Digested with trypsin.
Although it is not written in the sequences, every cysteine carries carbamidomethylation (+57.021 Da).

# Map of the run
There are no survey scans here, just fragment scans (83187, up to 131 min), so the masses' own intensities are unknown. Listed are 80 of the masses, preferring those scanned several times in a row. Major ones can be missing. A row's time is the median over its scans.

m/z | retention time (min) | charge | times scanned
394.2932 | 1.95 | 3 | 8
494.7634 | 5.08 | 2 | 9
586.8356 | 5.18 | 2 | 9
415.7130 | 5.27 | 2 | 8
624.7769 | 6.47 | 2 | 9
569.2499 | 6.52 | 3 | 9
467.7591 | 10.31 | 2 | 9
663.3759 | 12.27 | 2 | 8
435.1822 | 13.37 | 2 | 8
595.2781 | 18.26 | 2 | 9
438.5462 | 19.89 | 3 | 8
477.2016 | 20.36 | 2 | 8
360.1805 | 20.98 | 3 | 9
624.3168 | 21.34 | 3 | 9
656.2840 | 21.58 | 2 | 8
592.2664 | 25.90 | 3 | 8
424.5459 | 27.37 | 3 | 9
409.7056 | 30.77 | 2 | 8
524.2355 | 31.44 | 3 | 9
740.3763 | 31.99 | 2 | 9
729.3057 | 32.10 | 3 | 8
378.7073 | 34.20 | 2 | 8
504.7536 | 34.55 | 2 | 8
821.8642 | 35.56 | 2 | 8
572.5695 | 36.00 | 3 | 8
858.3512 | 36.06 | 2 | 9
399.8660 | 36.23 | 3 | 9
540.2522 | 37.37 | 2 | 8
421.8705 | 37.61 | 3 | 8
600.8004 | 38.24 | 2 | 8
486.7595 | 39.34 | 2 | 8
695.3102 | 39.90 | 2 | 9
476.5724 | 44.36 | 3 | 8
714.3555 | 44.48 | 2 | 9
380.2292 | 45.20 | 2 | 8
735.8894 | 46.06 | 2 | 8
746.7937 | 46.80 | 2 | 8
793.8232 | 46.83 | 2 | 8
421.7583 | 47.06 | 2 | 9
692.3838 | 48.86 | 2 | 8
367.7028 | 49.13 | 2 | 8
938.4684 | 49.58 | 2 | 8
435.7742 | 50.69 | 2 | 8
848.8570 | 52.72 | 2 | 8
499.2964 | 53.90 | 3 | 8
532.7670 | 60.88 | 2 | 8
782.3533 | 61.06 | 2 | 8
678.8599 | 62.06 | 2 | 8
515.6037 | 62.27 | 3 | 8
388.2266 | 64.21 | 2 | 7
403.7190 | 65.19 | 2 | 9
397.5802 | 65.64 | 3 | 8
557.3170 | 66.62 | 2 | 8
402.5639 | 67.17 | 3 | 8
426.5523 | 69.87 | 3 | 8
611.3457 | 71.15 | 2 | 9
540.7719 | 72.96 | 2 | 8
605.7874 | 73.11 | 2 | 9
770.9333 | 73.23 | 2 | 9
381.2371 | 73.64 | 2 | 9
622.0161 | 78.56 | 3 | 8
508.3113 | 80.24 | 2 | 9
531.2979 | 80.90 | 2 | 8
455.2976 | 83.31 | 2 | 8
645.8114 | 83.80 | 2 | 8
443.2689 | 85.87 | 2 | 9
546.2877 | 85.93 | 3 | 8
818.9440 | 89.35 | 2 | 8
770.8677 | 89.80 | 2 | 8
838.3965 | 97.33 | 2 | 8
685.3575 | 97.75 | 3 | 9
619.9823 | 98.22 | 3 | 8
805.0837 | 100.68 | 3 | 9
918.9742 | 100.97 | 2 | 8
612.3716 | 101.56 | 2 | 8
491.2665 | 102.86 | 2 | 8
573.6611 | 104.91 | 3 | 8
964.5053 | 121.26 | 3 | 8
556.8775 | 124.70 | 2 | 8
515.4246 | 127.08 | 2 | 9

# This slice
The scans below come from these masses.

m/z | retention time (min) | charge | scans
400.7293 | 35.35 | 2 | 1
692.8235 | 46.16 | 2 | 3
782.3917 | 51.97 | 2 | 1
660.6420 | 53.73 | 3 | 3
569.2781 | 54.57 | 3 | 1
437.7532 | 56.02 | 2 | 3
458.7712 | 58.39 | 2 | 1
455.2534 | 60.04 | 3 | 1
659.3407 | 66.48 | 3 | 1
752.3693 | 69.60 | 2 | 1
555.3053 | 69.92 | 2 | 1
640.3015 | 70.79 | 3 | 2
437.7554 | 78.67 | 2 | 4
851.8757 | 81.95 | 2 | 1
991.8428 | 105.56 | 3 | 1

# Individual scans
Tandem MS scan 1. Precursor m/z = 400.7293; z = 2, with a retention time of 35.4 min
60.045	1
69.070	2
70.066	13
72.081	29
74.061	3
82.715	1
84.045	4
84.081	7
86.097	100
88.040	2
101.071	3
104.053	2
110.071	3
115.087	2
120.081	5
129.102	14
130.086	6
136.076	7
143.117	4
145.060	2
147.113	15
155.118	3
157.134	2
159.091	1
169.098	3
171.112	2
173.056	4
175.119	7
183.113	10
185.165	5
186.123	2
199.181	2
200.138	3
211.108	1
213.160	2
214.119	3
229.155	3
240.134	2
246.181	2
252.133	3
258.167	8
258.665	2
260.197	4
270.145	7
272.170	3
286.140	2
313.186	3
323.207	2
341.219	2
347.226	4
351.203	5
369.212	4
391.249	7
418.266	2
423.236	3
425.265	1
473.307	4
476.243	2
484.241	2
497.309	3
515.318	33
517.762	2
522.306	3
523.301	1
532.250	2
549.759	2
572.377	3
Peak annotations:
y1	147.113
y2	246.181
y3	347.226
y4	418.266
y5	515.318
b2	173.056
b3	286.140
y1-H2O	129.102
y1-NH3	130.086
y2-NH3	229.155
y5-H2O	497.309
a1	88.040
a2	145.060
int(GI-CO)	143.117
int(PA)	169.098
int(GI)	171.112
int(PAT-H2O)	252.133
int(PAT)	270.145
int(PATV)	369.212
imm(P)	70.066
imm(V)	72.081
imm(T)	74.061
imm(K-NH3)	84.081
imm(L/I)	86.097
Candidate: DGIPATVK (very likely)

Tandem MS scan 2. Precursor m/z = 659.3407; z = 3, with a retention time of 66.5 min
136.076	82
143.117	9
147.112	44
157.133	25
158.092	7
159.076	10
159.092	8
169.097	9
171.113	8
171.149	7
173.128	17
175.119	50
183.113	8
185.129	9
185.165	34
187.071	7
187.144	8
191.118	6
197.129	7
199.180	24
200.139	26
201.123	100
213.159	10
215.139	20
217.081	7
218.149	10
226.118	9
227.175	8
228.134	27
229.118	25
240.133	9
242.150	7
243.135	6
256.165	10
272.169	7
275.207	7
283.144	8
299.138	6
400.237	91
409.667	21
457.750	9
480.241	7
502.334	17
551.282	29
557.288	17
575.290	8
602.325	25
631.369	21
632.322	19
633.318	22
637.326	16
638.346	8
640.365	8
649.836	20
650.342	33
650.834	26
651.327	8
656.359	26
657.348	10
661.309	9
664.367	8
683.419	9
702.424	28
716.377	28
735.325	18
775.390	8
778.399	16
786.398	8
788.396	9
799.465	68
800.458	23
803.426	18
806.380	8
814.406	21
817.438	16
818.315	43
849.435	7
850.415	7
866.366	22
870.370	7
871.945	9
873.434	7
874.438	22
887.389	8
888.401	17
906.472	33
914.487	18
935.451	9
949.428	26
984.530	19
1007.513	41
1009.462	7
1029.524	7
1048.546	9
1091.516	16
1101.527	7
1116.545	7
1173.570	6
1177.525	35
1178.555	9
Peak annotations:
y1	147.112
y2	275.207
y4	502.334
y5	631.369
y7	799.465
y7²⁺	400.237
y8	914.487
y8²⁺	457.750
y9	1029.524
y10	1116.545
y11	1173.570
y16²⁺	874.438
b2	229.118
b5	557.288
b6	656.359
b7	803.426
b11	1177.525
b6-H2O	638.346
b7-NH3	786.398
a2	201.123
Candidate: DIAKEVFGSDDPAEVQKK (near certain)

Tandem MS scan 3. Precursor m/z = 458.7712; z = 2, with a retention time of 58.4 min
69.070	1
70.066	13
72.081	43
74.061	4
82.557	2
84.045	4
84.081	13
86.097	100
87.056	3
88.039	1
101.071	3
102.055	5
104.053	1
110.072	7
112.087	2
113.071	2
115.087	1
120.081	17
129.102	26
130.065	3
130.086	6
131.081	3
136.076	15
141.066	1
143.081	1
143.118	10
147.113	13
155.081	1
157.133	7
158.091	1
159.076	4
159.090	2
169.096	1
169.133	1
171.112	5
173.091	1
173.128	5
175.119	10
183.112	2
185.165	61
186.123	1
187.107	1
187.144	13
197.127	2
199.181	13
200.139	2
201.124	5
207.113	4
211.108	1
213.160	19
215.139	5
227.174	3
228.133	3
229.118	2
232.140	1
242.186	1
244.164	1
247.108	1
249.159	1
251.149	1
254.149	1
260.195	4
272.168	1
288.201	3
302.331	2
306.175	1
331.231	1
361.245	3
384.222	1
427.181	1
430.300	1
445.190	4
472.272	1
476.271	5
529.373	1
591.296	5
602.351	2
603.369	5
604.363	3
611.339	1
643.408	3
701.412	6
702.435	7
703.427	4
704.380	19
Peak annotations:
y1	147.113
y2	260.195
y3	361.245
y4	476.271
y5	591.296
y6	704.380
b2	213.160
y1-H2O	129.102
y1-NH3	130.086
y2-H2O	242.186
a2	185.165
int(TL-CO)	187.144
int(TL-H2O)	197.127
int(II-CO)	199.181
int(ID-CO)	201.124
int(TL)	215.139
int(II)	227.174
int(ID)	229.118
int(IDDT)	445.190
imm(V)	72.081
imm(T)	74.061
imm(K-NH3)	84.081
imm(L/I)	86.097
imm(D)	88.039
Candidate: VIIDDTLK (near certain)

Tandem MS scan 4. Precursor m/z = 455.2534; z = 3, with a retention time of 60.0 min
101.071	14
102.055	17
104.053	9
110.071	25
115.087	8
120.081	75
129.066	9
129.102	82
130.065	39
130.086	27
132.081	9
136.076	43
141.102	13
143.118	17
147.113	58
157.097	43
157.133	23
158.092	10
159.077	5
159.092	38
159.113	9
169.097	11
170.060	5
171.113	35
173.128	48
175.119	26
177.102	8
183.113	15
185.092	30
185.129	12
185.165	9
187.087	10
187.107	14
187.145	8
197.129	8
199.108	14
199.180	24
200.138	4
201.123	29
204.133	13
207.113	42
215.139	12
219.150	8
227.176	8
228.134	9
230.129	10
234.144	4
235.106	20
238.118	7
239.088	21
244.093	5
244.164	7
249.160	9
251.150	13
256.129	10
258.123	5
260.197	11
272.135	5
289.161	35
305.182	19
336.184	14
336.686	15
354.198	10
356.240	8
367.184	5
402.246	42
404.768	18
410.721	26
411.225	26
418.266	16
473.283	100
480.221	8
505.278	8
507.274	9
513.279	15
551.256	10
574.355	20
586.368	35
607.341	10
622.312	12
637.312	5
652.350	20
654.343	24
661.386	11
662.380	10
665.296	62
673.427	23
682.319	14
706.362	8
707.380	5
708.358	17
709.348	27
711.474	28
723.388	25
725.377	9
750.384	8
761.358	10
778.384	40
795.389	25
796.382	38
Peak annotations:
y1	175.119
y3	289.161
y4	402.246
y5	473.283
y6	586.368
b2	251.150
b4	480.221
b5	551.256
b6	665.296
b7	778.384
y1-NH3	158.092
y3-NH3	272.135
b7-NH3	761.358
int(LGG)	228.134
imm(H)	110.071
Candidate: LHNDANILALGGR (near certain)
Probably mixed in: SPAFMNIK, 2+, precursor 454.24. Ions: y1 147.113, b2 185.092, b3 256.129, y2 260.197, y4 505.278, y5 652.350, y6 723.388

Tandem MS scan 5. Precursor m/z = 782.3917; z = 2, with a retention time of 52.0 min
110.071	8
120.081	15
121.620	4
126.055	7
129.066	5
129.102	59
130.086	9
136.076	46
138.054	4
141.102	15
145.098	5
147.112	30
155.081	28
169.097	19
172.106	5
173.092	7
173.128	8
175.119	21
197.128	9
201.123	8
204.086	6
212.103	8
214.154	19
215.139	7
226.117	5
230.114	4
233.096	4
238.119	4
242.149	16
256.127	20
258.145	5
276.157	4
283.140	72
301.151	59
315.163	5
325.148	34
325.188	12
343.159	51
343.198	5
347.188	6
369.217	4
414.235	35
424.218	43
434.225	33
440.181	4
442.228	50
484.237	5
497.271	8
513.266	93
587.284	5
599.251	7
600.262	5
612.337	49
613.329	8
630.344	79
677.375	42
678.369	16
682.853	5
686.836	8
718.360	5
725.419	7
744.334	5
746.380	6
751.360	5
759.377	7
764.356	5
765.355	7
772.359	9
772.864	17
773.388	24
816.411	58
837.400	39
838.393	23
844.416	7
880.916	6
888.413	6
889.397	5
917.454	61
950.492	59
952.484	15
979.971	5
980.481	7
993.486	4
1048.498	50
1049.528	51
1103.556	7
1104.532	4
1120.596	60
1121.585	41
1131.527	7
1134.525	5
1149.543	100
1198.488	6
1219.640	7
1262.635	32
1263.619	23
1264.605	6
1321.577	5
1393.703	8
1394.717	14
Peak annotations:
y1	147.112
y2	276.157
y3	347.188
y4	434.225
y6	630.344
y7	759.377
y8	816.411
y9	917.454
y10	1048.498
y11	1149.543
y12	1262.635
y14²⁺	746.380
b2	173.092
b3	301.151
b4	414.235
y1-H2O	129.102
y1-NH3	130.086
y2-H2O	258.145
y6-H2O	612.337
y6-NH3	613.329
y11-H2O	1131.527
y13-H2O²⁺	686.836
b2-H2O	155.081
b3-H2O	283.140
b5-H2O	497.271
a2	145.098
prec-NH3²⁺	773.388
int(TQI-H2O)	325.188
int(TQI)	343.198
int(PVSAE)	484.237
Candidate: ATQITMTGEPVSAEK at M+1 (near certain)

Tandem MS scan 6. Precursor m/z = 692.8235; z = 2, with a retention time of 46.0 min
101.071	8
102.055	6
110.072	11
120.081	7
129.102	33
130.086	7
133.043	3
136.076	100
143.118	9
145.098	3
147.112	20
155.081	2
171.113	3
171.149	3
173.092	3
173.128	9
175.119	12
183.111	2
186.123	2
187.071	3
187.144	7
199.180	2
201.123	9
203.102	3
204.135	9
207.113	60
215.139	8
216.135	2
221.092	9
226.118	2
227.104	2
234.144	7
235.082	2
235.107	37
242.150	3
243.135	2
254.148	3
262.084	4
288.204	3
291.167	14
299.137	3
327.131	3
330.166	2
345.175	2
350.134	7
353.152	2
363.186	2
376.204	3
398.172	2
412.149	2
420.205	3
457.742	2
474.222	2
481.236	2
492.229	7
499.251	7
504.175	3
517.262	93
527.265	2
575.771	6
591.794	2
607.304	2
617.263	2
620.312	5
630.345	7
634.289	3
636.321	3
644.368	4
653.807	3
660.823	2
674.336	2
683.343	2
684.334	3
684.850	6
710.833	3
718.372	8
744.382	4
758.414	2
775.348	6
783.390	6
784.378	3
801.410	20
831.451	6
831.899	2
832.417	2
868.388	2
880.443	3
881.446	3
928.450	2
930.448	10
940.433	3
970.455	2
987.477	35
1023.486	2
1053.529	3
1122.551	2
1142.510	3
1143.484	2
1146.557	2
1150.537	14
Peak annotations:
y1	147.112
y2	204.135
y3	291.167
y4	420.205
y5	517.262
y6	630.345
y7	744.382
y8	801.410
y9	930.448
y10	987.477
y11	1150.537
y11²⁺	575.771
b2	235.107
b3	398.172
b8	868.388
y1-H2O	129.102
y1-NH3	130.086
y2-H2O	186.123
y5-H2O	499.251
y8-H2O	783.390
y8-NH3	784.378
y10-NH3	970.455
a2	207.113
int(GE)	187.071
int(YG)	221.092
int(PE)	227.104
int(YGE)	350.134
imm(E)	102.055
imm(Y)	136.076
Candidate: AYYGEGNIPESGK (near certain)

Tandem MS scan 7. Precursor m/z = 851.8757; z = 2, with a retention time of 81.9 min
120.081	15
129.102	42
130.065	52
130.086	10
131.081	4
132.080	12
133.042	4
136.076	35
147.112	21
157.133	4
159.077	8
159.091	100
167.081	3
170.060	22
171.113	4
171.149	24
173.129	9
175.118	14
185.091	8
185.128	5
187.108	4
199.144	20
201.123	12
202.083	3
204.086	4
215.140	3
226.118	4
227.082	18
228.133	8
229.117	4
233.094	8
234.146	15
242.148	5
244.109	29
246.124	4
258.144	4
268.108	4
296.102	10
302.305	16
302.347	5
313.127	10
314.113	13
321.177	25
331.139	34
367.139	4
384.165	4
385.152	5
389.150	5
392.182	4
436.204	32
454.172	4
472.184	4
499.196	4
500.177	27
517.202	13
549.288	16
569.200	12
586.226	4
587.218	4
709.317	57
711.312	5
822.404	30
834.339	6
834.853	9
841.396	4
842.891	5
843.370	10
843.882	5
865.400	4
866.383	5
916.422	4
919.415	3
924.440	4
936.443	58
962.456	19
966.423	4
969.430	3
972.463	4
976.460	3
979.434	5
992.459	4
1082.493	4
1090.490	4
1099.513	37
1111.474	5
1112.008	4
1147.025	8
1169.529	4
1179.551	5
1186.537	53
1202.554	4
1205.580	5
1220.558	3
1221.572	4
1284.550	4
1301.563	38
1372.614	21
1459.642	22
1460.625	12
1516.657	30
Peak annotations:
y1	147.112
y2	234.146
y3	321.177
y4	436.204
y5	549.288
y6	709.317
y7	822.404
y8	936.443
y9	1099.513
y10	1186.537
y11	1301.563
y12	1372.614
y13	1459.642
y14	1516.657
b2	244.109
b3	331.139
b5	517.202
y1-H2O	129.102
y1-NH3	130.086
y8-NH3	919.415
y9-NH3	1082.493
y10-NH3	1169.529
y11-NH3	1284.550
b3-H2O	313.127
b4-H2O	384.165
b5-H2O	499.196
b6-H2O	586.226
prec-NH3²⁺	843.370
int(SA-CO)	131.081
int(SA)	159.077
int(LD-CO)	201.123
int(NL)	228.133
int(LD)	229.117
int(CLD)	389.150
imm(C(cam))	133.042
imm(Y)	136.076
imm(W)	159.091
Candidate: WGSADSYNLCLDSSK (near certain)

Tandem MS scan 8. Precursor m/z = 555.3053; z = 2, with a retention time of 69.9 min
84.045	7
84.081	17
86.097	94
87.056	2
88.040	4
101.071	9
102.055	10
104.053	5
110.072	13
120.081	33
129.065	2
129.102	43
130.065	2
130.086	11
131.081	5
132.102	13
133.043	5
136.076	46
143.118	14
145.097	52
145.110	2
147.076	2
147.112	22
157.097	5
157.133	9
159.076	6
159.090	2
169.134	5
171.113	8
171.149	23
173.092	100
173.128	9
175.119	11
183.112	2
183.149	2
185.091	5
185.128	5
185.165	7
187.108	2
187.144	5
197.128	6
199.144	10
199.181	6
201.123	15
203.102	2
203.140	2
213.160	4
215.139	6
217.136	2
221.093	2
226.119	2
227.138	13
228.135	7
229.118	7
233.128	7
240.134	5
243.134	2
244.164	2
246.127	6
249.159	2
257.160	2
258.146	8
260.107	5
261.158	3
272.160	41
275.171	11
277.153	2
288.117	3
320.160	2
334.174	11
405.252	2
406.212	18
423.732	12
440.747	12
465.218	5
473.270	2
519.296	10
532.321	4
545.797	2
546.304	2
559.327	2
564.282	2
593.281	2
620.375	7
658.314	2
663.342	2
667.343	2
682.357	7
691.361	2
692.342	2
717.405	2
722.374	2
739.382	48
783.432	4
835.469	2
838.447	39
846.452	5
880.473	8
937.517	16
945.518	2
Peak annotations:
y1	147.112
y2	275.171
y3	406.212
y4	519.296
y5	682.357
y6	739.382
y7	838.447
y8	937.517
b2	173.092
b3	272.160
y1-H2O	129.102
y1-NH3	130.086
y2-H2O	257.160
y2-NH3	258.146
a2	145.097
a3	244.164
prec-H2O²⁺	546.304
int(AV-CO)	143.118
int(VG)	157.097
int(AV)	171.113
int(VV-CO)	171.149
int(VV)	199.144
int(GY)	221.093
int(YL-CO)	249.159
int(MQ)	260.107
int(YL)	277.153
int(VGY)	320.160
int(GYL)	334.174
int(GYLM)	465.218
imm(Q-NH3)	84.045
imm(K-NH3)	84.081
imm(L/I)	86.097
imm(Q)	101.071
imm(M)	104.053
imm(Y)	136.076
Candidate: TAVVGYLMQK (near certain)

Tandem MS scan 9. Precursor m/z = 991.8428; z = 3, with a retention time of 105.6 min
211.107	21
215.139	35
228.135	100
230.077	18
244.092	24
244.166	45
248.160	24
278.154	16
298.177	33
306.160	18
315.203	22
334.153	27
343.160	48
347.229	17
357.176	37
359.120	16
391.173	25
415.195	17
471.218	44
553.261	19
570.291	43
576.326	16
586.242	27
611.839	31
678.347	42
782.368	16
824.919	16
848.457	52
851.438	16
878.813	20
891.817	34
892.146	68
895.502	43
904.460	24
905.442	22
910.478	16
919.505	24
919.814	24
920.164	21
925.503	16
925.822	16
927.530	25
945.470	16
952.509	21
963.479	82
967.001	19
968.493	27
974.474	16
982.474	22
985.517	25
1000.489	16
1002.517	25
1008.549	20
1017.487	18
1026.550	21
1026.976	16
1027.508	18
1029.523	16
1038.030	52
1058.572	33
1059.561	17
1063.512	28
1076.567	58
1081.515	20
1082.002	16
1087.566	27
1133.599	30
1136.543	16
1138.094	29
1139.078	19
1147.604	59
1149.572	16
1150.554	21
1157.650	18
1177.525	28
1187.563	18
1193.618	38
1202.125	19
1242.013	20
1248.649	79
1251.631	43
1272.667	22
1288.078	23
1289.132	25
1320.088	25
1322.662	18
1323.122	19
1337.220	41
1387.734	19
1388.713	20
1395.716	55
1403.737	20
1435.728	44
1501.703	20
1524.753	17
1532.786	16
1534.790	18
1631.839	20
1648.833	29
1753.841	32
Peak annotations:
y16²⁺	967.001
y18²⁺	1087.566
b2	228.135
b2-NH3	211.107
b18-NH3²⁺	1038.030
Candidate: VQSYFDGIKADWLDSIRPQKEGDFR at M+3 (long shot)

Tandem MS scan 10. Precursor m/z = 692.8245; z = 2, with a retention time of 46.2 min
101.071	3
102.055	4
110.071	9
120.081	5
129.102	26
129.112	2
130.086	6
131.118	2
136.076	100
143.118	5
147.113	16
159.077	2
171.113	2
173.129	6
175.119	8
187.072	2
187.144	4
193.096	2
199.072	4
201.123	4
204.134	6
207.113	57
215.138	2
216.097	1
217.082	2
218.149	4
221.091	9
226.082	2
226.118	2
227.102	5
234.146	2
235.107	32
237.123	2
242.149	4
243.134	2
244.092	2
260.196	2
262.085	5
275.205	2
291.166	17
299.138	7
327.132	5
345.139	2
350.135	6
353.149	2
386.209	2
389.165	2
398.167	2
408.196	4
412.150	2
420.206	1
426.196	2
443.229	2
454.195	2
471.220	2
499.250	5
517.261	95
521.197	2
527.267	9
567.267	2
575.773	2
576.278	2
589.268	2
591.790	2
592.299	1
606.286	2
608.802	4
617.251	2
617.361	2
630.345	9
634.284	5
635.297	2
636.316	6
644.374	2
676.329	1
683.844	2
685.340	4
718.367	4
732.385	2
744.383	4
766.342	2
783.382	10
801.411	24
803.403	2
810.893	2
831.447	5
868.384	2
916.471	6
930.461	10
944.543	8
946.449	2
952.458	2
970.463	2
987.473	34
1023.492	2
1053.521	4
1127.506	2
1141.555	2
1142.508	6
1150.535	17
Same precursor as scan 6 and at about the same time. The peaks in common include that scan's y4, y5, y6, y7, y8, y10, y11 and y11²⁺.
Peak annotations:
y1	147.113
y2	204.134
y3	291.166
y4	420.206
y5	517.261
y6	630.345
y7	744.383
y8	801.411
y10	987.473
y11	1150.535
y11²⁺	575.773
b2	235.107
b3	398.167
b8	868.384
y1-H2O	129.102
y1-NH3	130.086
y5-H2O	499.250
a2	207.113
int(GE-CO)	159.077
int(GE)	187.072
int(YG-CO)	193.096
int(ES-H2O)	199.072
int(ES)	217.082
int(YG)	221.091
int(GEG-H2O)	226.082
int(PE)	227.102
int(GEG)	244.092
int(YY-CO)	299.138
int(YY)	327.132
int(YGE)	350.135
imm(E)	102.055
imm(Y)	136.076
y11²⁺ isotope	576.278
Candidate: AYYGEGNIPESGK (near certain)

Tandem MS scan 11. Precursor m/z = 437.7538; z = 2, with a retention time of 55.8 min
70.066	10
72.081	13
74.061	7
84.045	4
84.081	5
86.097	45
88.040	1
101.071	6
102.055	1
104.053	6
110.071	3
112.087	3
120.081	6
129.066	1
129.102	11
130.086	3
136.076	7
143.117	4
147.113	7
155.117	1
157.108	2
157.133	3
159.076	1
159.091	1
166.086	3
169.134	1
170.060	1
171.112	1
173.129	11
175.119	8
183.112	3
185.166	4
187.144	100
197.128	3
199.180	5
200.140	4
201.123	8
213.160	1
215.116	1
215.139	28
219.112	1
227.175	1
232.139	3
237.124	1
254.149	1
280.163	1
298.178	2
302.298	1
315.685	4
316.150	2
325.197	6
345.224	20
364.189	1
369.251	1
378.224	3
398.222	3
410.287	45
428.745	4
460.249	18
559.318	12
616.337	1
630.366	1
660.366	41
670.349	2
Peak annotations:
y1	175.119
y2	232.139
y3	345.224
y4	460.249
y5	559.318
y5²⁺	280.163
y6	660.366
b2	215.139
y1-H2O	157.108
y2-NH3	215.116
y7-H2O²⁺	378.224
b2-H2O	197.128
b3-H2O	298.178
a1	74.061
a2	187.144
prec-H2O²⁺	428.745
int(IG-CO)	143.117
int(IG)	171.112
int(TV-CO)	173.129
int(TV-H2O)	183.112
int(TV)	201.123
int(TVD)	316.150
imm(V)	72.081
imm(L/I)	86.097
imm(D)	88.040
imm(R-NH3)	112.087
Candidate: TLTVDIGR (near certain)

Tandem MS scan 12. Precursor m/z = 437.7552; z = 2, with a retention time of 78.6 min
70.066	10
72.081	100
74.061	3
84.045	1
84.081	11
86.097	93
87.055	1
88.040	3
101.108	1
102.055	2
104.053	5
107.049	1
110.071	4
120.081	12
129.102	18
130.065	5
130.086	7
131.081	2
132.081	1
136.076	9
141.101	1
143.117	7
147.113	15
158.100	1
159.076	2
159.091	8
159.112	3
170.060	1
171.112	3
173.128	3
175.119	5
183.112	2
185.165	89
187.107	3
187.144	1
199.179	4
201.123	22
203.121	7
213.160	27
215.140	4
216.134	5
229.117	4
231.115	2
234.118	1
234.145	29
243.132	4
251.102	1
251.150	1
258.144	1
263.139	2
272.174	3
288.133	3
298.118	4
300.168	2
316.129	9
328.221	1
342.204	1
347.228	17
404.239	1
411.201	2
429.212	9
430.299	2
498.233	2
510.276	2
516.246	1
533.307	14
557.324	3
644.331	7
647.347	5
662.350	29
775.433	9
Peak annotations:
y1	147.113
y2	234.145
y3	347.228
y4	533.307
y5	662.350
y6	775.433
b2	213.160
b3	342.204
y1-H2O	129.102
y1-NH3	130.086
y2-H2O	216.134
b4-H2O	510.276
a2	185.165
int(LS-CO)	173.128
int(LS-H2O)	183.112
int(LS)	201.123
int(LE-CO)	215.140
int(LE)	243.132
int(WL-CO)	272.174
int(EW-CO)	288.133
int(EW-H2O)	298.118
int(WL)	300.168
int(EW)	316.129
int(LEW-H2O)	411.201
int(LEW)	429.212
int(EWLS)	516.246
imm(V)	72.081
imm(E-H2O)	84.045
imm(K-NH3)	84.081
imm(L/I)	86.097
imm(K)	101.108
imm(E)	102.055
imm(W)	159.091
Candidate: VLEWLSK (near certain)

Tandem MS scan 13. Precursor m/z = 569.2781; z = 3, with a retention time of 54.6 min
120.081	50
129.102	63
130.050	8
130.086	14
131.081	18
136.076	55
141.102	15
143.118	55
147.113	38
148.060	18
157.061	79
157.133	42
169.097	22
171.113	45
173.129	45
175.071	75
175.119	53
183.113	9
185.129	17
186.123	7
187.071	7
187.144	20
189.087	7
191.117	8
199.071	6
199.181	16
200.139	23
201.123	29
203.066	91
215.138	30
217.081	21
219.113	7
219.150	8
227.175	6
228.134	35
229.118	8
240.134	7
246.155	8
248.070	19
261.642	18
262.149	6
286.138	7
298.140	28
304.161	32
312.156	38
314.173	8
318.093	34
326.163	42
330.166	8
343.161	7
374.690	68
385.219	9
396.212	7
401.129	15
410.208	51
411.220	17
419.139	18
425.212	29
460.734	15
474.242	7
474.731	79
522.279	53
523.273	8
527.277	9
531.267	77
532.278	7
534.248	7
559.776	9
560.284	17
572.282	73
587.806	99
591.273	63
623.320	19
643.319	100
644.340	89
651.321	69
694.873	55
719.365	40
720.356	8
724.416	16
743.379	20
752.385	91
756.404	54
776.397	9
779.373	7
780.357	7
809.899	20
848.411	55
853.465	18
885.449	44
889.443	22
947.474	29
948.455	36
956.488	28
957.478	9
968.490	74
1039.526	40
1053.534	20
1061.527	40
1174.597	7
Peak annotations:
y1	175.119
y2	304.161
y4	534.248
y5	591.273
y6	719.365
y7	848.411
y8	947.474
y8²⁺	474.242
y9	1061.527
y9²⁺	531.267
y10	1174.597
y10²⁺	587.806
y12²⁺	694.873
y13²⁺	752.385
y14²⁺	809.899
b2	203.066
b3	318.093
b4	419.139
y13-H2O²⁺	743.379
b4-H2O	401.129
a2	175.071
int(DTL-H2O)	312.156
int(DTL)	330.166
int(NVE)	343.161
Candidate: SDDTLLNVEKGTEER (near certain)

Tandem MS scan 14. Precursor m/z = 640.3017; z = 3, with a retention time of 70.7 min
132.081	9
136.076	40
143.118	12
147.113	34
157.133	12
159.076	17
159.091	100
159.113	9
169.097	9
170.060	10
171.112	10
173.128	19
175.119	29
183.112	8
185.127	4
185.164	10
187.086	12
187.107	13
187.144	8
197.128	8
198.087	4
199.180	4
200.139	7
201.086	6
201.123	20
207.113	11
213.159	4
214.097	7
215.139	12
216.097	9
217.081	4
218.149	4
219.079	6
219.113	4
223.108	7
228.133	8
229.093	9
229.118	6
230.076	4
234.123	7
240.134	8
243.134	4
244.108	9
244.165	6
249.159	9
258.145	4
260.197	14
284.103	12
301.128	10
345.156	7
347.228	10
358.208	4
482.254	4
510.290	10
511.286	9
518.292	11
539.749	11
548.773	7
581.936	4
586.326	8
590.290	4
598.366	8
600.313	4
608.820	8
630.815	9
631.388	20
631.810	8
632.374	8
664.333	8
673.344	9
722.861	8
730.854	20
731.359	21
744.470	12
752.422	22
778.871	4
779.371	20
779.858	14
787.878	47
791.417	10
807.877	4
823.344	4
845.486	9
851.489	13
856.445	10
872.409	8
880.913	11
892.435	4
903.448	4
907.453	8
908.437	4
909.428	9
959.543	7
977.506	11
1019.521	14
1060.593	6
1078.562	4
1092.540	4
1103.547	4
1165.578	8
Peak annotations:
y1	147.113
y2	260.197
y3	347.228
y4	510.290
y6	752.422
y7	851.489
y10²⁺	608.820
y11²⁺	673.344
y12²⁺	730.854
y13²⁺	787.878
y14²⁺	880.913
y15²⁺	909.428
b2	159.076
b3	345.156
y10-NH3²⁺	600.313
y11-H2O²⁺	664.333
y13-H2O²⁺	778.871
y13-NH3²⁺	779.371
y14-NH3²⁺	872.409
imm(Y)	136.076
imm(W)	159.091
y12²⁺ isotope	731.359
Candidate: TGWNDENNHVIEYSLK (near certain)

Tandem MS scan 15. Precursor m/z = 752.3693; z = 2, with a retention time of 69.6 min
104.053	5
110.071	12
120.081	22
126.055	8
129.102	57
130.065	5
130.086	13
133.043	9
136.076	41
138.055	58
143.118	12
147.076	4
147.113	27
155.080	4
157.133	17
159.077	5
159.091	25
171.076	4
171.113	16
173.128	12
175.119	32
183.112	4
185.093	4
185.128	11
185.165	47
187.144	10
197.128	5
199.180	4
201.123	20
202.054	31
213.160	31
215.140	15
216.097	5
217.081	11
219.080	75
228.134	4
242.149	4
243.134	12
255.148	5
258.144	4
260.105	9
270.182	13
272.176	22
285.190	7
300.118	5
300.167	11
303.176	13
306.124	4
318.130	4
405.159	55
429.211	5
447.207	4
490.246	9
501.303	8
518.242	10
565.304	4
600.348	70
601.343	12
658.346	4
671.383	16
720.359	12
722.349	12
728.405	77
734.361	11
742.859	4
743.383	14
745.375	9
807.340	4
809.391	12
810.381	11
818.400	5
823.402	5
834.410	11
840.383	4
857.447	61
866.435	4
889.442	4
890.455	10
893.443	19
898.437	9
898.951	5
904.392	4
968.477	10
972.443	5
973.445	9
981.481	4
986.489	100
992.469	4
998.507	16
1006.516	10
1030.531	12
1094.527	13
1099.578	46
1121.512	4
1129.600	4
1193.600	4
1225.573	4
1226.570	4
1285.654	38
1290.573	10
Peak annotations:
y1	147.113
y6	722.349
y7	809.391
y8	972.443
b2	213.160
y1-H2O	129.102
y1-NH3	130.086
y11-CH4SO	1225.573
a2	185.165
prec-NH3²⁺	742.859
imm(M)	104.053
imm(Y)	136.076
y8 isotope	973.445
y11-CH4SO isotope	1226.570
Candidate: LVTDTYSPVM(+15.99)MTK at M+2 (long shot); or LVTDTYSPVMM(+15.99)TK at M+2 (long shot)

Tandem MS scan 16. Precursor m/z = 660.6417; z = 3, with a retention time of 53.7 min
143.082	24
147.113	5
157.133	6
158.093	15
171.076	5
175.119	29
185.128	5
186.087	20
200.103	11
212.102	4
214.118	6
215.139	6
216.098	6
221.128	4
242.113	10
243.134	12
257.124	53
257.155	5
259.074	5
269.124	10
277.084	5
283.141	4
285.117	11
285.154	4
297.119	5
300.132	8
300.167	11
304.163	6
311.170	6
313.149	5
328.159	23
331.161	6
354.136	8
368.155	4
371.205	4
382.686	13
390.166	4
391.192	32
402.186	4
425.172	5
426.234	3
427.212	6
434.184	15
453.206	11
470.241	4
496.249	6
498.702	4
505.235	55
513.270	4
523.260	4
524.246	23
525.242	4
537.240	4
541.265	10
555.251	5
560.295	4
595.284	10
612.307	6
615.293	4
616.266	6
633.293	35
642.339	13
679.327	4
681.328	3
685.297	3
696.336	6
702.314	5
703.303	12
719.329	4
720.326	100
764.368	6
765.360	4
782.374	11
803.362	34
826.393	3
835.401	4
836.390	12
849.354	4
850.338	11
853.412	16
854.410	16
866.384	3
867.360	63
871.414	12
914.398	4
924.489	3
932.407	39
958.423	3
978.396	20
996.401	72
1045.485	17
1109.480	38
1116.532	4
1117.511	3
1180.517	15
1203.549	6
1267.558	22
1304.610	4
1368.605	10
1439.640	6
Peak annotations:
y1	175.119
y2	304.163
y3	391.192
y4	505.235
y5	633.293
y6	720.326
y7	867.360
y7²⁺	434.184
y8	996.401
y8²⁺	498.702
y9	1109.480
y9²⁺	555.251
y10	1180.517
y11	1267.558
y12	1368.605
y13	1439.640
b2	143.082
b3	257.124
b4	328.159
b7	541.265
b8	612.307
b11	871.414
y1-NH3	158.093
y5-H2O	615.293
y5-NH3	616.266
y6-H2O	702.314
y6-NH3	703.303
y7-CH4SO	803.362
y7-H2O	849.354
y7-NH3	850.338
y7-CH4SO²⁺	402.186
y8-CH4SO	932.407
y8-H2O	978.396
y9-CH4SO	1045.485
y10-CH4SO	1116.532
y11-CH4SO	1203.549
y12-CH4SO	1304.610
b5-NH3	368.155
b6-NH3	425.172
b7-H2O	523.260
b7-NH3	524.246
b8-NH3	595.284
b9-NH3	696.336
b10-H2O	782.374
b11-H2O	853.412
b11-NH3	854.410
a4	300.167
int(AL-CO)	157.133
int(AL)	185.128
int(AN)	186.087
int(GGV)	214.118
int(LE-CO)	215.139
int(SQ)	216.098
int(LE)	243.134
int(EM(+15.99)-H2O)	259.074
int(EM(+15.99))	277.084
int(AGGV)	285.154
int(NAGG)	300.132
int(ATSA)	331.161
int(LEM(+15.99))	390.166
Candidate: AANAGGVATSALEM(+15.99)SQNSER (near certain)

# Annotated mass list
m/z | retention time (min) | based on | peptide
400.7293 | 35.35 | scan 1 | DGIPATVK
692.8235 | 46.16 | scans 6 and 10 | AYYGEGNIPESGK
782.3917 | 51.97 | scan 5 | ATQITMTGEPVSAEK at M+1
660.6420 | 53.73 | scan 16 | AANAGGVATSALEM(+15.99)SQNSER
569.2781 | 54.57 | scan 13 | SDDTLLNVEKGTEER
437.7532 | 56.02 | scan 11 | TLTVDIGR
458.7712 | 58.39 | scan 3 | VIIDDTLK
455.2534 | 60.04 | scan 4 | LHNDANILALGGR
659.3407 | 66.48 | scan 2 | DIAKEVFGSDDPAEVQKK
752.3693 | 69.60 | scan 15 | LVTDTYSPVM(+15.99)MTK at M+2 (only a guess)
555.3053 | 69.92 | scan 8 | TAVVGYLMQK
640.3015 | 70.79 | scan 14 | TGWNDENNHVIEYSLK
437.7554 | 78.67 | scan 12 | VLEWLSK
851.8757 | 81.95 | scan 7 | WGSADSYNLCLDSSK
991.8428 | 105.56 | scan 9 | VQSYFDGIKADWLDSIRPQKEGDFR at M+3 (only a guess)